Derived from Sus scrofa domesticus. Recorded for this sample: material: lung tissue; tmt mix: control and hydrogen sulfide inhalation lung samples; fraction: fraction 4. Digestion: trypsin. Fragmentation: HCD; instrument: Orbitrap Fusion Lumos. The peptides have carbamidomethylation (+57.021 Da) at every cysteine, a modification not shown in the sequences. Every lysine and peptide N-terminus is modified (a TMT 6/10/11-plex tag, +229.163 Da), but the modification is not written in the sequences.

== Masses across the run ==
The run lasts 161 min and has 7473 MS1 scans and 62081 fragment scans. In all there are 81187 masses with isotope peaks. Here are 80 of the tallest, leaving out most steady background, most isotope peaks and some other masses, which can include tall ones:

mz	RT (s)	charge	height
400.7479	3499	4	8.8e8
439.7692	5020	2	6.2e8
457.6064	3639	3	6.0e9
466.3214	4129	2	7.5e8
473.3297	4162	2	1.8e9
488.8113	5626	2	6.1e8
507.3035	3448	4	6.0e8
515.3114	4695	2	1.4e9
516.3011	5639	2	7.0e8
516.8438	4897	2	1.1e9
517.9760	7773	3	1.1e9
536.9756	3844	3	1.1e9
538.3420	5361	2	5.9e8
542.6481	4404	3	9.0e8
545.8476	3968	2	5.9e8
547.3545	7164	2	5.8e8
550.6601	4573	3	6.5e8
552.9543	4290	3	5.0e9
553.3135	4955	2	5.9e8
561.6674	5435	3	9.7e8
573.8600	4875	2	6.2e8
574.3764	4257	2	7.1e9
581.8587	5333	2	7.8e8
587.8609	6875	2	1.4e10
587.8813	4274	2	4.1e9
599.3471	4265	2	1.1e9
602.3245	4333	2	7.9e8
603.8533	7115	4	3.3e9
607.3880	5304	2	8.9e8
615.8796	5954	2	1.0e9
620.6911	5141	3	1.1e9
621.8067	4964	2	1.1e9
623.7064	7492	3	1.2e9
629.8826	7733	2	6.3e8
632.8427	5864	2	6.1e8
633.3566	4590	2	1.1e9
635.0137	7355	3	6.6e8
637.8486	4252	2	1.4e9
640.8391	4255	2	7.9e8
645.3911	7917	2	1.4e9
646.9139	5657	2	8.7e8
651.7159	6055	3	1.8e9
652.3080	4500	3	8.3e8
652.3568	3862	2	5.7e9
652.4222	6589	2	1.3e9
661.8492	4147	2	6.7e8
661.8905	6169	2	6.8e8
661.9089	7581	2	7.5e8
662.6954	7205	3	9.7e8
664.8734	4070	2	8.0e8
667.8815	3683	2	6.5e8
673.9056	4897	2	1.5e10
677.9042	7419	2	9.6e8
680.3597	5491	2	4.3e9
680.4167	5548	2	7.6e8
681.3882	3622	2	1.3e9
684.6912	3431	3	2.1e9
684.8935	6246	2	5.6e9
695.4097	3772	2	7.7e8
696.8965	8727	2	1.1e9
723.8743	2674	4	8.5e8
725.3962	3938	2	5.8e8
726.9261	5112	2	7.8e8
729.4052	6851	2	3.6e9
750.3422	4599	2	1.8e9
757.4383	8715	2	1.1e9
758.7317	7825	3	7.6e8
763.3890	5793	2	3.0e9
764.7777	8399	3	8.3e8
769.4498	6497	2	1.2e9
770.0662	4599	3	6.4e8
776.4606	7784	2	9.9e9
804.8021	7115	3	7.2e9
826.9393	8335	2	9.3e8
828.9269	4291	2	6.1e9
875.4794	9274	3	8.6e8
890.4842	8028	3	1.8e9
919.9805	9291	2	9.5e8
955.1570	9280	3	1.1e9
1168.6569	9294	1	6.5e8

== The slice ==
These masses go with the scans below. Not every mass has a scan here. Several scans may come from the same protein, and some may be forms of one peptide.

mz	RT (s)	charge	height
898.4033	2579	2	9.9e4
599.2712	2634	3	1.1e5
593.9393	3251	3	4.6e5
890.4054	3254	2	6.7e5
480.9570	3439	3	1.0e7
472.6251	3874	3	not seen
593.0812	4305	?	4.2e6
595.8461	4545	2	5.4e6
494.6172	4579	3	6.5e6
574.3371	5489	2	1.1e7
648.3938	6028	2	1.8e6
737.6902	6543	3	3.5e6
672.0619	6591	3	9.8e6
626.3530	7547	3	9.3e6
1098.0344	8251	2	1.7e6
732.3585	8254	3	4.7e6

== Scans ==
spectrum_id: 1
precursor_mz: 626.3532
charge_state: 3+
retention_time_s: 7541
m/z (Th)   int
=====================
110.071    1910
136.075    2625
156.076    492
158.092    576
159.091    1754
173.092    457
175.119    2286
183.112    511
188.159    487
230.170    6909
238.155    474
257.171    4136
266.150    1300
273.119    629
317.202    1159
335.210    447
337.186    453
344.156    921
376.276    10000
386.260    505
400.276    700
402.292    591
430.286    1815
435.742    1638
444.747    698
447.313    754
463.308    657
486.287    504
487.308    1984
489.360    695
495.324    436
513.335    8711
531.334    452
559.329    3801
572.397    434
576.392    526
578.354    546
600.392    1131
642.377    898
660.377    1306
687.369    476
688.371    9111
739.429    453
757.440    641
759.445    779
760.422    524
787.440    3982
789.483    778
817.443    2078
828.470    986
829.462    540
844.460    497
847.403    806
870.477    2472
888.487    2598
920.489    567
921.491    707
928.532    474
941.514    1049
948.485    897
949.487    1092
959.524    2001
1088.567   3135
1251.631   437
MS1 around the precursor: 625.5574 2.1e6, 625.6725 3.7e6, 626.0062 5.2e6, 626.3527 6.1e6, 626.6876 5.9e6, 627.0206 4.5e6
Shortlist:
1) SLEEVTAEYIHK (confident, 99%)
From: Retinoic acid induced 14 (RAI14, A0A8D2BVI0)
Peak annotations:
376.276 → y1+
513.335 → y2+
257.171 → y2++
789.483 → y4+
317.202 → b1+
430.286 → b2+
559.329 → b3+
688.371 → b4+
787.440 → b5+
888.487 → b6+
959.524 → b7+
1088.567 → b8+
1251.631 → b9+
495.324 → y2-H2O+
870.477 → b6-H2O+
941.514 → b7-H2O+
402.292 → a2+
531.334 → a3+
660.377 → a4+
759.445 → a5+
173.092 → int. TA
110.071 → immonium H
136.075 → immonium Y
230.170 → tag ion
Probable second peptide in the scan: SLGLCGMVWEHK (3+, m/z 625.67): b3+ 487.308, b4+ 600.392, y3+ 642.377, b5+ 760.422, b6+ 817.443, b7+ 948.485

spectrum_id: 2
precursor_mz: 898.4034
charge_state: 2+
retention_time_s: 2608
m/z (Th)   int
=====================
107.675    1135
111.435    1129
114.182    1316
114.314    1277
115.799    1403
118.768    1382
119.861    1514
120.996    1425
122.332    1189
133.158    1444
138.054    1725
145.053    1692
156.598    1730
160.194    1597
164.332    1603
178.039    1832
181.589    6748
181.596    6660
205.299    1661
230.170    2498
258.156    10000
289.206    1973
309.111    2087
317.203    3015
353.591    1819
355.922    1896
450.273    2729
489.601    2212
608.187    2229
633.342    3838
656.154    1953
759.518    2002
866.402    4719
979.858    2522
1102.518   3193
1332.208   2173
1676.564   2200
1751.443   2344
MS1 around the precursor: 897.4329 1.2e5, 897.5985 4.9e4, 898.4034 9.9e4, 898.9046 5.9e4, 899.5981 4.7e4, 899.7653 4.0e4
Shortlist:
1) SQTSPEAGDEAGDM(ox)R (tentative, 60%)
From: Retinoic acid induced 14 (RAI14, A0A8D2BVI0), if the peptide is right
Peak annotations:
317.203 → b1+
633.342 → b4+
1102.518 → b9+
258.156 → y2-CH4SO+
289.206 → a1+
866.402 → precursor-CH4SO++
230.170 → tag ion

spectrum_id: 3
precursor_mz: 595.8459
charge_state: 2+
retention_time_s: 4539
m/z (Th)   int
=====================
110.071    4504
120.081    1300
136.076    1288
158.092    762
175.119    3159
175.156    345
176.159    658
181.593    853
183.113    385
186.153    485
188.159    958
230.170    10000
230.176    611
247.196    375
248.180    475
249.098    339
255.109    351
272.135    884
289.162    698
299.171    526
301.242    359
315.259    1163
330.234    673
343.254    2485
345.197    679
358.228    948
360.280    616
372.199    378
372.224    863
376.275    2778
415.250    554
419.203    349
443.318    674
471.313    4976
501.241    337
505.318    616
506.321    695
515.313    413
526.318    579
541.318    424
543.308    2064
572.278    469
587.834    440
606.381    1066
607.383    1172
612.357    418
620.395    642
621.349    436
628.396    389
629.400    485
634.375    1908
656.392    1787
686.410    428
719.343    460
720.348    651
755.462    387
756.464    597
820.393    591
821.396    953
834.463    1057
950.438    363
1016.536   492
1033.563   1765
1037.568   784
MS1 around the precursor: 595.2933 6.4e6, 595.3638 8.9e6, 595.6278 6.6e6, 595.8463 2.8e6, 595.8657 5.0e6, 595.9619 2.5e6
Shortlist:
1) QGQLVFNR (confident, 99%)
From: Glutamine--tRNA ligase (QARS1, A0A8D1LML5)
Peak annotations:
175.119 → y1+
289.162 → y2+
358.228 → b1+
415.250 → b2+
543.308 → b3+
656.392 → b4+
755.462 → b5+
158.092 → y1-NH3+
272.135 → y2-NH3+
419.203 → y3-NH3+
330.234 → a1+
515.313 → a3+
628.396 → a4+
299.171 → int. GQL
120.081 → immonium F
230.170 → tag ion

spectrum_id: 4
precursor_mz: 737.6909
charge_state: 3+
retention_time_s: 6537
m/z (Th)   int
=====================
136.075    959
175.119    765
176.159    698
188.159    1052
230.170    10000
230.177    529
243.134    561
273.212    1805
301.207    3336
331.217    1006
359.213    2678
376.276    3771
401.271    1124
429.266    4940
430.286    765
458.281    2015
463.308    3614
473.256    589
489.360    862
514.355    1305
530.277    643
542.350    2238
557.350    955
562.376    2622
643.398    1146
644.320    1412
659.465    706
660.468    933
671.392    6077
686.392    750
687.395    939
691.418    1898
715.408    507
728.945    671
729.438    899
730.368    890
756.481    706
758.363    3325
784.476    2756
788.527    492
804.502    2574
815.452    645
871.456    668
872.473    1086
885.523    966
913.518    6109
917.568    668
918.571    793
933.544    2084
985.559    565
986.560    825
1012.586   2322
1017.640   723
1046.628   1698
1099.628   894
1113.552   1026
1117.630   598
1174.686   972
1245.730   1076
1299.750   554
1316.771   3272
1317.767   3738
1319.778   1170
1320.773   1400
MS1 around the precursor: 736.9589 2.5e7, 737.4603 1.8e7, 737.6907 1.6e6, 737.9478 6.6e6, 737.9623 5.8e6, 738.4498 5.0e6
Shortlist:
1) EGGGNNLYGEEM(ox)VQALER (fairly confident, 90%)
From: Glutathione synthetase (A0A4X1T8D9)
Peak annotations:
175.119 → y1+
715.408 → y6+
359.213 → b1+
473.256 → b3+
530.277 → b4+
644.320 → b5+
758.363 → b6+
1113.552 → y10-CH4SO+
331.217 → a1+
730.368 → a6+
136.075 → immonium Y
230.170 → tag ion

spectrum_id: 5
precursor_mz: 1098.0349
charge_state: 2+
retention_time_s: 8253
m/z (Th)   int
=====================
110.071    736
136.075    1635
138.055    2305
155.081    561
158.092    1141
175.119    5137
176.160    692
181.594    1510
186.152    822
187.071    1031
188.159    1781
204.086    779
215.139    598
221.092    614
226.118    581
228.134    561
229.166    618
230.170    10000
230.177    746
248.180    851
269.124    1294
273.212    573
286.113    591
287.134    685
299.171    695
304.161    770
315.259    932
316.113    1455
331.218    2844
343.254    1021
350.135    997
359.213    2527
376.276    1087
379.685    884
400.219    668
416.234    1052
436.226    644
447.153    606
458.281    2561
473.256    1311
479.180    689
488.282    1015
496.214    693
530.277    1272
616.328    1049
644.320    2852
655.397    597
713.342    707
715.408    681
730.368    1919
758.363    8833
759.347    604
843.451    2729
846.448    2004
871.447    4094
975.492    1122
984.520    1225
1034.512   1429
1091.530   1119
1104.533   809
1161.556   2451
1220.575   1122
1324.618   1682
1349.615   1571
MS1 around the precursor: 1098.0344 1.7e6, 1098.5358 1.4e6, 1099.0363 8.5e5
Compared with scan 4, this peptide measures about 16.00 Da lighter. The peaks in common include scan 4's b1+, b3+, b4+, b5+, b6+, y1+ and y6+.
Shortlist:
1) EGGGNNLYGEEMVQALER (confident, 99%)
From: Glutathione synthetase (A0A4X1T8D9)
Peak annotations:
175.119 → y1+
304.161 → y2+
488.282 → y4+
715.408 → y6+
846.448 → y7+
975.492 → y8+
1104.533 → y9+
1161.556 → y10+
1324.618 → y11+
359.213 → b1+
416.234 → b2+
473.256 → b3+
530.277 → b4+
644.320 → b5+
758.363 → b6+
871.447 → b7+
1034.512 → b8+
1091.530 → b9+
1220.575 → b10+
1349.615 → b11+
158.092 → y1-NH3+
287.134 → y2-NH3+
400.219 → y3-NH3+
331.218 → a1+
616.328 → a5+
730.368 → a6+
843.451 → a7+
187.071 → int. GE
221.092 → int. YG
228.134 → int. NL
286.113 → int. GNN
299.171 → int. VQA
316.113 → int. GEE
350.135 → int. YGE
447.153 → int. GEEM
479.180 → int. YGEE
136.075 → immonium Y
230.170 → tag ion

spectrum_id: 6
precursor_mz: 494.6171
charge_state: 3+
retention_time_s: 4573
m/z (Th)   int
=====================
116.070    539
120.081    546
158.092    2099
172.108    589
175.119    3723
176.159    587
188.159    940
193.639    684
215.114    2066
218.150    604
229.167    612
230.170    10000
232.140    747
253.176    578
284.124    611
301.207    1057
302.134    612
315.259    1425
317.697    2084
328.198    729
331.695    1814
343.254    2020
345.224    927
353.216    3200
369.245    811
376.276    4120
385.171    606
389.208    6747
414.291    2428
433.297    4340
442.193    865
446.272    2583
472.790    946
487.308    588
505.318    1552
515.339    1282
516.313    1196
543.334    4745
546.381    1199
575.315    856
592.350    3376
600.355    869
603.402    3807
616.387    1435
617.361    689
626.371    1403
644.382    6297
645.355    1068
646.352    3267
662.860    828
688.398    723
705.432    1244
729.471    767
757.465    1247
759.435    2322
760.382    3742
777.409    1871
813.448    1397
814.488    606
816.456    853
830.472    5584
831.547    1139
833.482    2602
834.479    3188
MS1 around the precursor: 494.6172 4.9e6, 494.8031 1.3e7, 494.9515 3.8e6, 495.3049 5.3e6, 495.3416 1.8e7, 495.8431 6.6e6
Shortlist:
1) RFEDISEK (confident, 99%)
From: Glutathione synthetase (A0A4X1T8D9)
Peak annotations:
376.276 → y1+
505.318 → y2+
592.350 → y3+
705.432 → y4+
193.639 → b1++
331.695 → b3++
777.409 → b4+
389.208 → b4++
487.308 → y2-H2O+
516.313 → b2-NH3+
645.355 → b3-NH3+
760.382 → b4-NH3+
120.081 → immonium F
230.170 → tag ion

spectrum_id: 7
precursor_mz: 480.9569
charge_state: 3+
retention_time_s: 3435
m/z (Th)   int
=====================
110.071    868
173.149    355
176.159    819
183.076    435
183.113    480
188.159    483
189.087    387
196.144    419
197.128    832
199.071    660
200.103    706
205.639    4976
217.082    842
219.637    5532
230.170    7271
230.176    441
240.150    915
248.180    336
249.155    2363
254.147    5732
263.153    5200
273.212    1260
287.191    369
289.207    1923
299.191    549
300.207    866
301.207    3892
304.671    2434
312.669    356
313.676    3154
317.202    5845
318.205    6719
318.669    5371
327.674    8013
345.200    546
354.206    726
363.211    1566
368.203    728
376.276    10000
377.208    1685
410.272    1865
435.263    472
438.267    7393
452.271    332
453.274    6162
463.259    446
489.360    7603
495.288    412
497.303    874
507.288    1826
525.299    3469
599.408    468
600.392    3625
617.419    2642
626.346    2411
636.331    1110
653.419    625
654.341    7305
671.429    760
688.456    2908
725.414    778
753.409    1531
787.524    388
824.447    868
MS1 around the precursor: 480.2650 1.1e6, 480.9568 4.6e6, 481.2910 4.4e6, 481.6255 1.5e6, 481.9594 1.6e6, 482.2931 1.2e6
Shortlist:
1) AHSEVAQLK (confident, 99%)
From: Retinoic acid induced 14 (RAI14, A0A8D2BVI0)
Peak annotations:
376.276 → y1+
489.360 → y2+
617.419 → y3+
688.456 → y4+
787.524 → y5+
301.207 → b1+
438.267 → b2+
219.637 → b2++
525.299 → b3+
263.153 → b3++
654.341 → b4+
327.674 → b4++
753.409 → b5+
377.208 → b5++
824.447 → b6+
599.408 → y3-H2O+
600.392 → y3-NH3+
671.429 → y4-NH3+
507.288 → b3-H2O+
254.147 → b3-H2O++
636.331 → b4-H2O+
318.669 → b4-H2O++
368.203 → b5-H2O++
273.212 → a1+
410.272 → a2+
497.303 → a3+
626.346 → a4+
725.414 → a5+
189.087 → int. SE-CO
199.071 → int. SE-H2O
200.103 → int. AQ
217.082 → int. SE
110.071 → immonium H
230.170 → tag ion

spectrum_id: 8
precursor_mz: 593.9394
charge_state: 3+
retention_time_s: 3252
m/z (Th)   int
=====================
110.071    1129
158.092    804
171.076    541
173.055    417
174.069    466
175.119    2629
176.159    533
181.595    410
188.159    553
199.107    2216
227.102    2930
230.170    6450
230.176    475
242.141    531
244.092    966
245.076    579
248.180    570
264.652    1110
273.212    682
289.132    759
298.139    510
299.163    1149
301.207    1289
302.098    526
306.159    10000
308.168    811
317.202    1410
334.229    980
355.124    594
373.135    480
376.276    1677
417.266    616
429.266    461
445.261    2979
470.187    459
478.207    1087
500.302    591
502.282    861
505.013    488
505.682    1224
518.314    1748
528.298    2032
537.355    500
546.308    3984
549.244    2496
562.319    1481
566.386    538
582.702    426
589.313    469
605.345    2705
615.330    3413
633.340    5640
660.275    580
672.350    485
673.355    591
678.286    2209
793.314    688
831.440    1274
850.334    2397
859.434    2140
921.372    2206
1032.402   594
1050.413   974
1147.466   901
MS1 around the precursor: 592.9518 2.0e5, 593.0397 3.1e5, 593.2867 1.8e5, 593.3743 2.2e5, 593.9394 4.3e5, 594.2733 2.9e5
Shortlist:
1) SQTSPEAGDEAGDMR (confident, 99%)
From: Retinoic acid induced 14 (RAI14, A0A8D2BVI0)
Peak annotations:
175.119 → y1+
306.159 → y2+
478.207 → y4+
549.244 → y5+
678.286 → y6+
793.314 → y7+
850.334 → y8+
921.372 → y9+
1050.413 → y10+
1147.466 → y11+
317.202 → b1+
445.261 → b2+
546.308 → b3+
633.340 → b4+
859.434 → b6+
158.092 → y1-NH3+
289.132 → y2-NH3+
660.275 → y6-H2O+
1032.402 → y10-H2O+
528.298 → b3-H2O+
615.330 → b4-H2O+
417.266 → a2+
518.314 → a3+
605.345 → a4+
831.440 → a6+
173.055 → int. GD
199.107 → int. PE-CO
227.102 → int. PE
244.092 → int. AGD
245.076 → int. DE
298.139 → int. PEA
302.098 → int. GDE
373.135 → int. EAGD
470.187 → int. PEAGD
230.170 → tag ion

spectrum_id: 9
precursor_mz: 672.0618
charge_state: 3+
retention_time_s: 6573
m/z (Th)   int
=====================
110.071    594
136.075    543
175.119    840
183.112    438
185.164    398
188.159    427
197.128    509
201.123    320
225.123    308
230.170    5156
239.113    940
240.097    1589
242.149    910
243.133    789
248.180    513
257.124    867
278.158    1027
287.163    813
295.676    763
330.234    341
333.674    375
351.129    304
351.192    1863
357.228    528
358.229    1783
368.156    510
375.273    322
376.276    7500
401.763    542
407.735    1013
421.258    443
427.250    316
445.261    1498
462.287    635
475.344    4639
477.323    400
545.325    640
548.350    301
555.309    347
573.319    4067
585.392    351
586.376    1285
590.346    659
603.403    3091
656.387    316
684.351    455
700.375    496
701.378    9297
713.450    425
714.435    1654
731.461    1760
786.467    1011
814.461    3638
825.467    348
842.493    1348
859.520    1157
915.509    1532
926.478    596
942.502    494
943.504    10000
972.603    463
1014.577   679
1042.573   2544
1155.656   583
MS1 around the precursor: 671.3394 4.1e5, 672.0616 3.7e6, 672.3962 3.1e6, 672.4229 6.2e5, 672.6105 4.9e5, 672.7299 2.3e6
Shortlist:
1) QSQQLEVLQQQVK (confident, 99%)
From: Retinoic acid induced 14 (RAI14, A0A8D2BVI0)
Peak annotations:
376.276 → y1+
475.344 → y2+
603.403 → y3+
731.461 → y4+
859.520 → y5+
972.603 → y6+
358.229 → b1+
445.261 → b2+
573.319 → b3+
701.378 → b4+
814.461 → b5+
943.504 → b6+
1042.573 → b7+
1155.656 → b8+
585.392 → y3-H2O+
586.376 → y3-NH3+
713.450 → y4-H2O+
714.435 → y4-NH3+
842.493 → y5-NH3+
427.250 → b2-H2O+
555.309 → b3-H2O+
684.351 → b4-NH3+
926.478 → b6-NH3+
330.234 → a1+
545.325 → a3+
786.467 → a5+
915.509 → a6+
1014.577 → a7+
225.123 → int. LE-H2O
242.149 → int. QL
243.133 → int. LE
257.124 → int. QQ
230.170 → tag ion

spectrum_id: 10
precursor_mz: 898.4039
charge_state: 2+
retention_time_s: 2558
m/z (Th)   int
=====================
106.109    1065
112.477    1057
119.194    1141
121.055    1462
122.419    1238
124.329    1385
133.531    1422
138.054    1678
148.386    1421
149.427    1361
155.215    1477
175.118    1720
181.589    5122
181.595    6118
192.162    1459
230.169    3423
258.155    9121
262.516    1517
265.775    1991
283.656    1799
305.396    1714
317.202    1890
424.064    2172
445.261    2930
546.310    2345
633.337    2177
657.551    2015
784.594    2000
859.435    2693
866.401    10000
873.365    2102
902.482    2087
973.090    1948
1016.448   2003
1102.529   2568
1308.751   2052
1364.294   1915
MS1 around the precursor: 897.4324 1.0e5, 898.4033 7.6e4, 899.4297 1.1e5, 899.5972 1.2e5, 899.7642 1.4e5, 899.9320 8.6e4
Against scan 8, this peptide measures about 16.00 Da heavier. The peaks in common include that scan's b1+, b2+, b3+, b4+, b6+ and y1+.
Shortlist:
1) SQTSPEAGDEAGDM(ox)R (confident, 99%)
From: Retinoic acid induced 14 (RAI14, A0A8D2BVI0)
Peak annotations:
175.118 → y1+
317.202 → b1+
445.261 → b2+
546.310 → b3+
633.337 → b4+
859.435 → b6+
1102.529 → b9+
258.155 → y2-CH4SO+
873.365 → y9-CH4SO+
866.401 → precursor-CH4SO++
230.169 → tag ion

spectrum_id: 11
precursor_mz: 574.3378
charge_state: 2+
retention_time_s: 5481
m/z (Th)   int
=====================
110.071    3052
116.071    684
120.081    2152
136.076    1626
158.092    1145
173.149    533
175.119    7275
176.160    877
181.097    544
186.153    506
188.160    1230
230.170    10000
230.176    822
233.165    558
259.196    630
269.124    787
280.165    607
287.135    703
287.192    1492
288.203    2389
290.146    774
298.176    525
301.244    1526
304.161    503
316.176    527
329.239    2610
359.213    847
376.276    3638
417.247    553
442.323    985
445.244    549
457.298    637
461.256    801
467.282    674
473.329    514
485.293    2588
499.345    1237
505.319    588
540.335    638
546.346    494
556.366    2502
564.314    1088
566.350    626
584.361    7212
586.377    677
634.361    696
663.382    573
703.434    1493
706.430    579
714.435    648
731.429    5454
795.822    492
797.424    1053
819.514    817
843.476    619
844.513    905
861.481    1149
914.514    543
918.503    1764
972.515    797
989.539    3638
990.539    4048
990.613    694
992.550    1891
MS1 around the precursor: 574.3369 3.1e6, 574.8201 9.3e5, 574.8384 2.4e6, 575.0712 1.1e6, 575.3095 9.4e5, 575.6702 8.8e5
Shortlist:
1) GPTVFIER (confident, 99%)
From: Glutamine--tRNA ligase (QARS1, A0A8D1LML5)
Peak annotations:
175.119 → y1+
304.161 → y2+
417.247 → y3+
564.314 → y4+
663.382 → y5+
861.481 → y7+
287.192 → b1+
485.293 → b3+
584.361 → b4+
731.429 → b5+
844.513 → b6+
158.092 → y1-NH3+
287.135 → y2-NH3+
843.476 → y7-H2O+
467.282 → b3-H2O+
566.350 → b4-H2O+
259.196 → a1+
457.298 → a3+
556.366 → a4+
703.434 → a5+
280.165 → int. PTV-H2O
298.176 → int. PTV
445.244 → int. PTVF
120.081 → immonium F
230.170 → tag ion

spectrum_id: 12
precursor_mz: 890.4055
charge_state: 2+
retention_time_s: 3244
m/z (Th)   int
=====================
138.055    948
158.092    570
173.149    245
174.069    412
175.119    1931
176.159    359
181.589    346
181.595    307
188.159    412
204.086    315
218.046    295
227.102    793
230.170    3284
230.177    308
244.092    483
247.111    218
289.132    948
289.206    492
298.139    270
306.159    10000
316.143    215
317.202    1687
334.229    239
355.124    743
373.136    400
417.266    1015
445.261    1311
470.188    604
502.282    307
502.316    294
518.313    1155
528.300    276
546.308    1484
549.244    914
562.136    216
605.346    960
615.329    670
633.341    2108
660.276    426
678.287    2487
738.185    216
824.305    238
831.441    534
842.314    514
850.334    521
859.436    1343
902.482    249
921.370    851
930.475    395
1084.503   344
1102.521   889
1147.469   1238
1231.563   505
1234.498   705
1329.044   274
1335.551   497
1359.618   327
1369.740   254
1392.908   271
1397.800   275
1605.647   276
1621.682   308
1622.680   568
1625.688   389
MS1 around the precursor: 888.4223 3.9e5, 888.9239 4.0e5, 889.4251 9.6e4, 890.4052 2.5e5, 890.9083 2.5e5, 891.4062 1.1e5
Same neutral mass as scan 8, at another charge and at about the same time. Recurring here: scan 8's b6+, y1+, y2+, y5+, y6+, y8+, y9+ and y11+.
Shortlist:
1) SQTSPEAGDEAGDMR (confident, 99%)
From: Retinoic acid induced 14 (RAI14, A0A8D2BVI0)
Peak annotations:
175.119 → y1+
306.159 → y2+
549.244 → y5+
678.287 → y6+
850.334 → y8+
921.370 → y9+
1147.469 → y11+
1234.498 → y12+
1335.551 → y13+
317.202 → b1+
445.261 → b2+
546.308 → b3+
633.341 → b4+
859.436 → b6+
930.475 → b7+
1102.521 → b9+
1231.563 → b10+
1359.618 → b12+
158.092 → y1-NH3+
289.132 → y2-NH3+
660.276 → y6-H2O+
528.300 → b3-H2O+
615.329 → b4-H2O+
1084.503 → b9-H2O+
289.206 → a1+
417.266 → a2+
518.313 → a3+
605.346 → a4+
831.441 → a6+
902.482 → a7+
227.102 → int. PE
244.092 → int. AGD
298.139 → int. PEA
373.136 → int. EAGD
470.188 → int. PEAGD
230.170 → tag ion

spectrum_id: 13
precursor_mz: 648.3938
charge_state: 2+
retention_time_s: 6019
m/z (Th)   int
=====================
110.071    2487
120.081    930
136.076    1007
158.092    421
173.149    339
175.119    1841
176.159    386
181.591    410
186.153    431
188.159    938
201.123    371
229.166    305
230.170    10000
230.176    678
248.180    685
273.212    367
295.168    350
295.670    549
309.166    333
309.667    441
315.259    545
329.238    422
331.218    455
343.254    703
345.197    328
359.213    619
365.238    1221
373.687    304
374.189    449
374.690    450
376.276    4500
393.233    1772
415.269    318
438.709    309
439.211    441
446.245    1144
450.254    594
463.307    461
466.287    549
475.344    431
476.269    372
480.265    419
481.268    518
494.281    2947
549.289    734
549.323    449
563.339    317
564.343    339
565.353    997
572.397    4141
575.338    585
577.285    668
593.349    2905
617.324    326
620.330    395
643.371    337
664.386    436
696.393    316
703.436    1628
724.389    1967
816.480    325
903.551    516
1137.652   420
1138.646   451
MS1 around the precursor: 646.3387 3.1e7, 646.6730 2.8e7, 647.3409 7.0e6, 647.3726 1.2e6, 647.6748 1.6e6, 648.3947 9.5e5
Shortlist:
1) YTVMPVK (confident, 99%)
From: Large ribosomal subunit protein uL2m (A0A480M3R8)
Peak annotations:
376.276 → y1+
475.344 → y2+
572.397 → y3+
703.436 → y4+
903.551 → y6+
393.233 → b1+
494.281 → b2+
593.349 → b3+
724.389 → b4+
476.269 → b2-H2O+
575.338 → b3-H2O+
365.238 → a1+
466.287 → a2+
565.353 → a3+
696.393 → a4+
201.123 → int. TV
136.076 → immonium Y
230.170 → tag ion

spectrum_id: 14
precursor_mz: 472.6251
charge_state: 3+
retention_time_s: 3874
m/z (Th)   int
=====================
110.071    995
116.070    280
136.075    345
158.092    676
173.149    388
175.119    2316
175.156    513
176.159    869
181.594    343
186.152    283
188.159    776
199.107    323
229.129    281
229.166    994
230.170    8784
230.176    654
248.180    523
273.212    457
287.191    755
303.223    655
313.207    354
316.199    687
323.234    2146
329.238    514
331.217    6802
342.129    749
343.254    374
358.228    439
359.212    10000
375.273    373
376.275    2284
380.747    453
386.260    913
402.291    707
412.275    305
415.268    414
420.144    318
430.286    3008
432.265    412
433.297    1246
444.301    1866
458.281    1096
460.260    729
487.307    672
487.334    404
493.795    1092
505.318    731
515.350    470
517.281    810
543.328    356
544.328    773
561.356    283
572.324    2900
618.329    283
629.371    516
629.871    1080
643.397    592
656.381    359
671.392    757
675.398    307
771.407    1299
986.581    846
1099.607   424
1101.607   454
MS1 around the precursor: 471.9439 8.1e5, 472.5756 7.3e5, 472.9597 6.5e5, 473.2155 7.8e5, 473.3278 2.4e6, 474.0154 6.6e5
Shortlist:
1) TVPEDIKR (confident, 98%)
From: Cas scaffolding protein family member 4 (CASS4, A5GFW5)
Peak annotations:
175.119 → y1+
323.234 → y3++
380.747 → y4++
986.581 → y6+
493.795 → y6++
543.328 → y7++
331.217 → b1+
430.286 → b2+
656.381 → b4+
771.407 → b5+
158.092 → y1-NH3+
515.350 → y2-NH3+
412.275 → b2-H2O+
303.223 → a1+
402.291 → a2+
342.129 → int. PED
230.170 → tag ion

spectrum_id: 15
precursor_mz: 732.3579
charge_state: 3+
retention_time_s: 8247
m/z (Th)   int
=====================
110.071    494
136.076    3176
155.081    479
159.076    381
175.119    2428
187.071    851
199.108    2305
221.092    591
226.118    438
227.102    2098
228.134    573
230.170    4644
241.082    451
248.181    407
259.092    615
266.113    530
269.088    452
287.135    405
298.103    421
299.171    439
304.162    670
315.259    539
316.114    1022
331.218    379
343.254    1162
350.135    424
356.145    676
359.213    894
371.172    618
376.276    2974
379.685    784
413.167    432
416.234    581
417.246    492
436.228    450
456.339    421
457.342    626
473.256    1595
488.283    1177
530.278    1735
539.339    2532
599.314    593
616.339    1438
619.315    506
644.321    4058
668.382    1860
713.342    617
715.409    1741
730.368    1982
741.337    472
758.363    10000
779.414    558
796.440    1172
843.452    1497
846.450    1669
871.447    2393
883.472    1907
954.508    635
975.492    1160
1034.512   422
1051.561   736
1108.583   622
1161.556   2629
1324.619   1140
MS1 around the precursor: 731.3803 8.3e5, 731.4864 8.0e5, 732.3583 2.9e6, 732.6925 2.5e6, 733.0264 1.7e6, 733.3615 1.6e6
The same neutral mass as scan 5, in a different charge state and at about the same time. Recurring here: that scan's y1+, y2+, y4+, y6+, y7+, y8+, y10+ and y11+.
Shortlist:
1) EGGGNNLYGEEMVQALER (confident, 99%)
From: Glutathione synthetase (A0A4X1T8D9)
Peak annotations:
175.119 → y1+
304.162 → y2+
417.246 → y3+
488.283 → y4+
616.339 → y5+
715.409 → y6+
846.450 → y7+
975.492 → y8+
1161.556 → y10+
1324.619 → y11+
359.213 → b1+
416.234 → b2+
473.256 → b3+
530.278 → b4+
644.321 → b5+
758.363 → b6+
871.447 → b7+
1034.512 → b8+
287.135 → y2-NH3+
599.314 → y5-NH3+
741.337 → b6-NH3+
331.218 → a1+
730.368 → a6+
843.452 → a7+
159.076 → int. GE-CO
187.071 → int. GE
221.092 → int. YG
228.134 → int. NL
241.082 → int. EE-H2O
259.092 → int. EE
298.103 → int. GEE-H2O
299.171 → int. VQA
316.114 → int. GEE
350.135 → int. YGE
136.076 → immonium Y
230.170 → tag ion

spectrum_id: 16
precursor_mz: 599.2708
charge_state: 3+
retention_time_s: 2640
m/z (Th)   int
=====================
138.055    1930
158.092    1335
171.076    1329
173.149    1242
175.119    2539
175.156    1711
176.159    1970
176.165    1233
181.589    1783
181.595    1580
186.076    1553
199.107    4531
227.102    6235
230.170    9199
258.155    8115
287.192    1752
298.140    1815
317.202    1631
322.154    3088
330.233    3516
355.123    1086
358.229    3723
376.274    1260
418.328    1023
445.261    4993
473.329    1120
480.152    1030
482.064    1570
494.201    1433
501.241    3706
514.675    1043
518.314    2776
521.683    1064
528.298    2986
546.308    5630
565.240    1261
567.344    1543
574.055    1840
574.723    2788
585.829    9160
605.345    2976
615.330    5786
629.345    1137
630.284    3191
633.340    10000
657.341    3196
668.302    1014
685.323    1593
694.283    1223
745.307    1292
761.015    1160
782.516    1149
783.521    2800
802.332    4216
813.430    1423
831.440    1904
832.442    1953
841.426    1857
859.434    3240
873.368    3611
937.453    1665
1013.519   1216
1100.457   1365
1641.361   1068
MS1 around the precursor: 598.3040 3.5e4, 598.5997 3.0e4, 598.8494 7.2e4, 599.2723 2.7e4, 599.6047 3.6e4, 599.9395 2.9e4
Same neutral mass as scan 10, at another charge. Shared peaks include that scan's b1+, b2+, b3+, b4+, b6+ and y1+.
Shortlist:
1) SQTSPEAGDEAGDM(ox)R (confident, 99%)
From: Retinoic acid induced 14 (RAI14, A0A8D2BVI0)
Peak annotations:
175.119 → y1+
322.154 → y2+
494.201 → y4+
565.240 → y5+
694.283 → y6+
317.202 → b1+
445.261 → b2+
546.308 → b3+
633.340 → b4+
859.434 → b6+
158.092 → y1-NH3+
258.155 → y2-CH4SO+
501.241 → y5-CH4SO+
630.284 → y6-CH4SO+
745.307 → y7-CH4SO+
802.332 → y8-CH4SO+
873.368 → y9-CH4SO+
528.298 → b3-H2O+
615.330 → b4-H2O+
841.426 → b6-H2O+
518.314 → a3+
605.345 → a4+
831.440 → a6+
298.140 → int. PEA
230.170 → tag ion
832.442 → a6+ isotope

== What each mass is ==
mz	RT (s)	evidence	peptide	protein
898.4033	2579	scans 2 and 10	SQTSPEAGDEAGDM(ox)R	RAI14
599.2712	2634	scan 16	SQTSPEAGDEAGDM(ox)R	RAI14
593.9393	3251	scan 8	SQTSPEAGDEAGDMR	RAI14
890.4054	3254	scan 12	SQTSPEAGDEAGDMR	RAI14
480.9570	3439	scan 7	AHSEVAQLK	RAI14
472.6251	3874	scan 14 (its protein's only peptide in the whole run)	TVPEDIKR	CASS4 (rests on one peptide)
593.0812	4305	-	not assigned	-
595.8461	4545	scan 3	QGQLVFNR	QARS1
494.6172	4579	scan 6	RFEDISEK	Glutathione synthetase (A0A4X1T8D9)
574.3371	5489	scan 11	GPTVFIER	QARS1
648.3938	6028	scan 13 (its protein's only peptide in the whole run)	YTVMPVK	Large ribosomal subunit protein uL2m (A0A480M3R8) (rests on one peptide)
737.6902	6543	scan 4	EGGGNNLYGEEM(ox)VQALER	Glutathione synthetase (A0A4X1T8D9)
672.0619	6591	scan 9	QSQQLEVLQQQVK	RAI14
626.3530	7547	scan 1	SLEEVTAEYIHK	RAI14
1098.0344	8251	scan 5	EGGGNNLYGEEMVQALER	Glutathione synthetase (A0A4X1T8D9)
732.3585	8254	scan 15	EGGGNNLYGEEMVQALER	Glutathione synthetase (A0A4X1T8D9)

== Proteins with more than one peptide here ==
- Scans 1, 7, 8, 9, 10, 12 and 16: 4 peptides of Retinoic acid induced 14 (RAI14, A0A8D2BVI0). These scans cover residues 670-684, 720-731, 870-878 and 967-979 of its 1046 residues. Scan 2 may belong here too.
- Scans 3 and 11: 2 peptides of Glutamine--tRNA ligase (QARS1, A0A8D1LML5). These scans cover residues 609-616 and 757-764 of its 775 residues.
- Scans 4, 5, 6 and 15: 2 peptides of Glutathione synthetase (A0A4X1T8D9). These scans cover residues 238-245 and 368-385 of its 480 residues.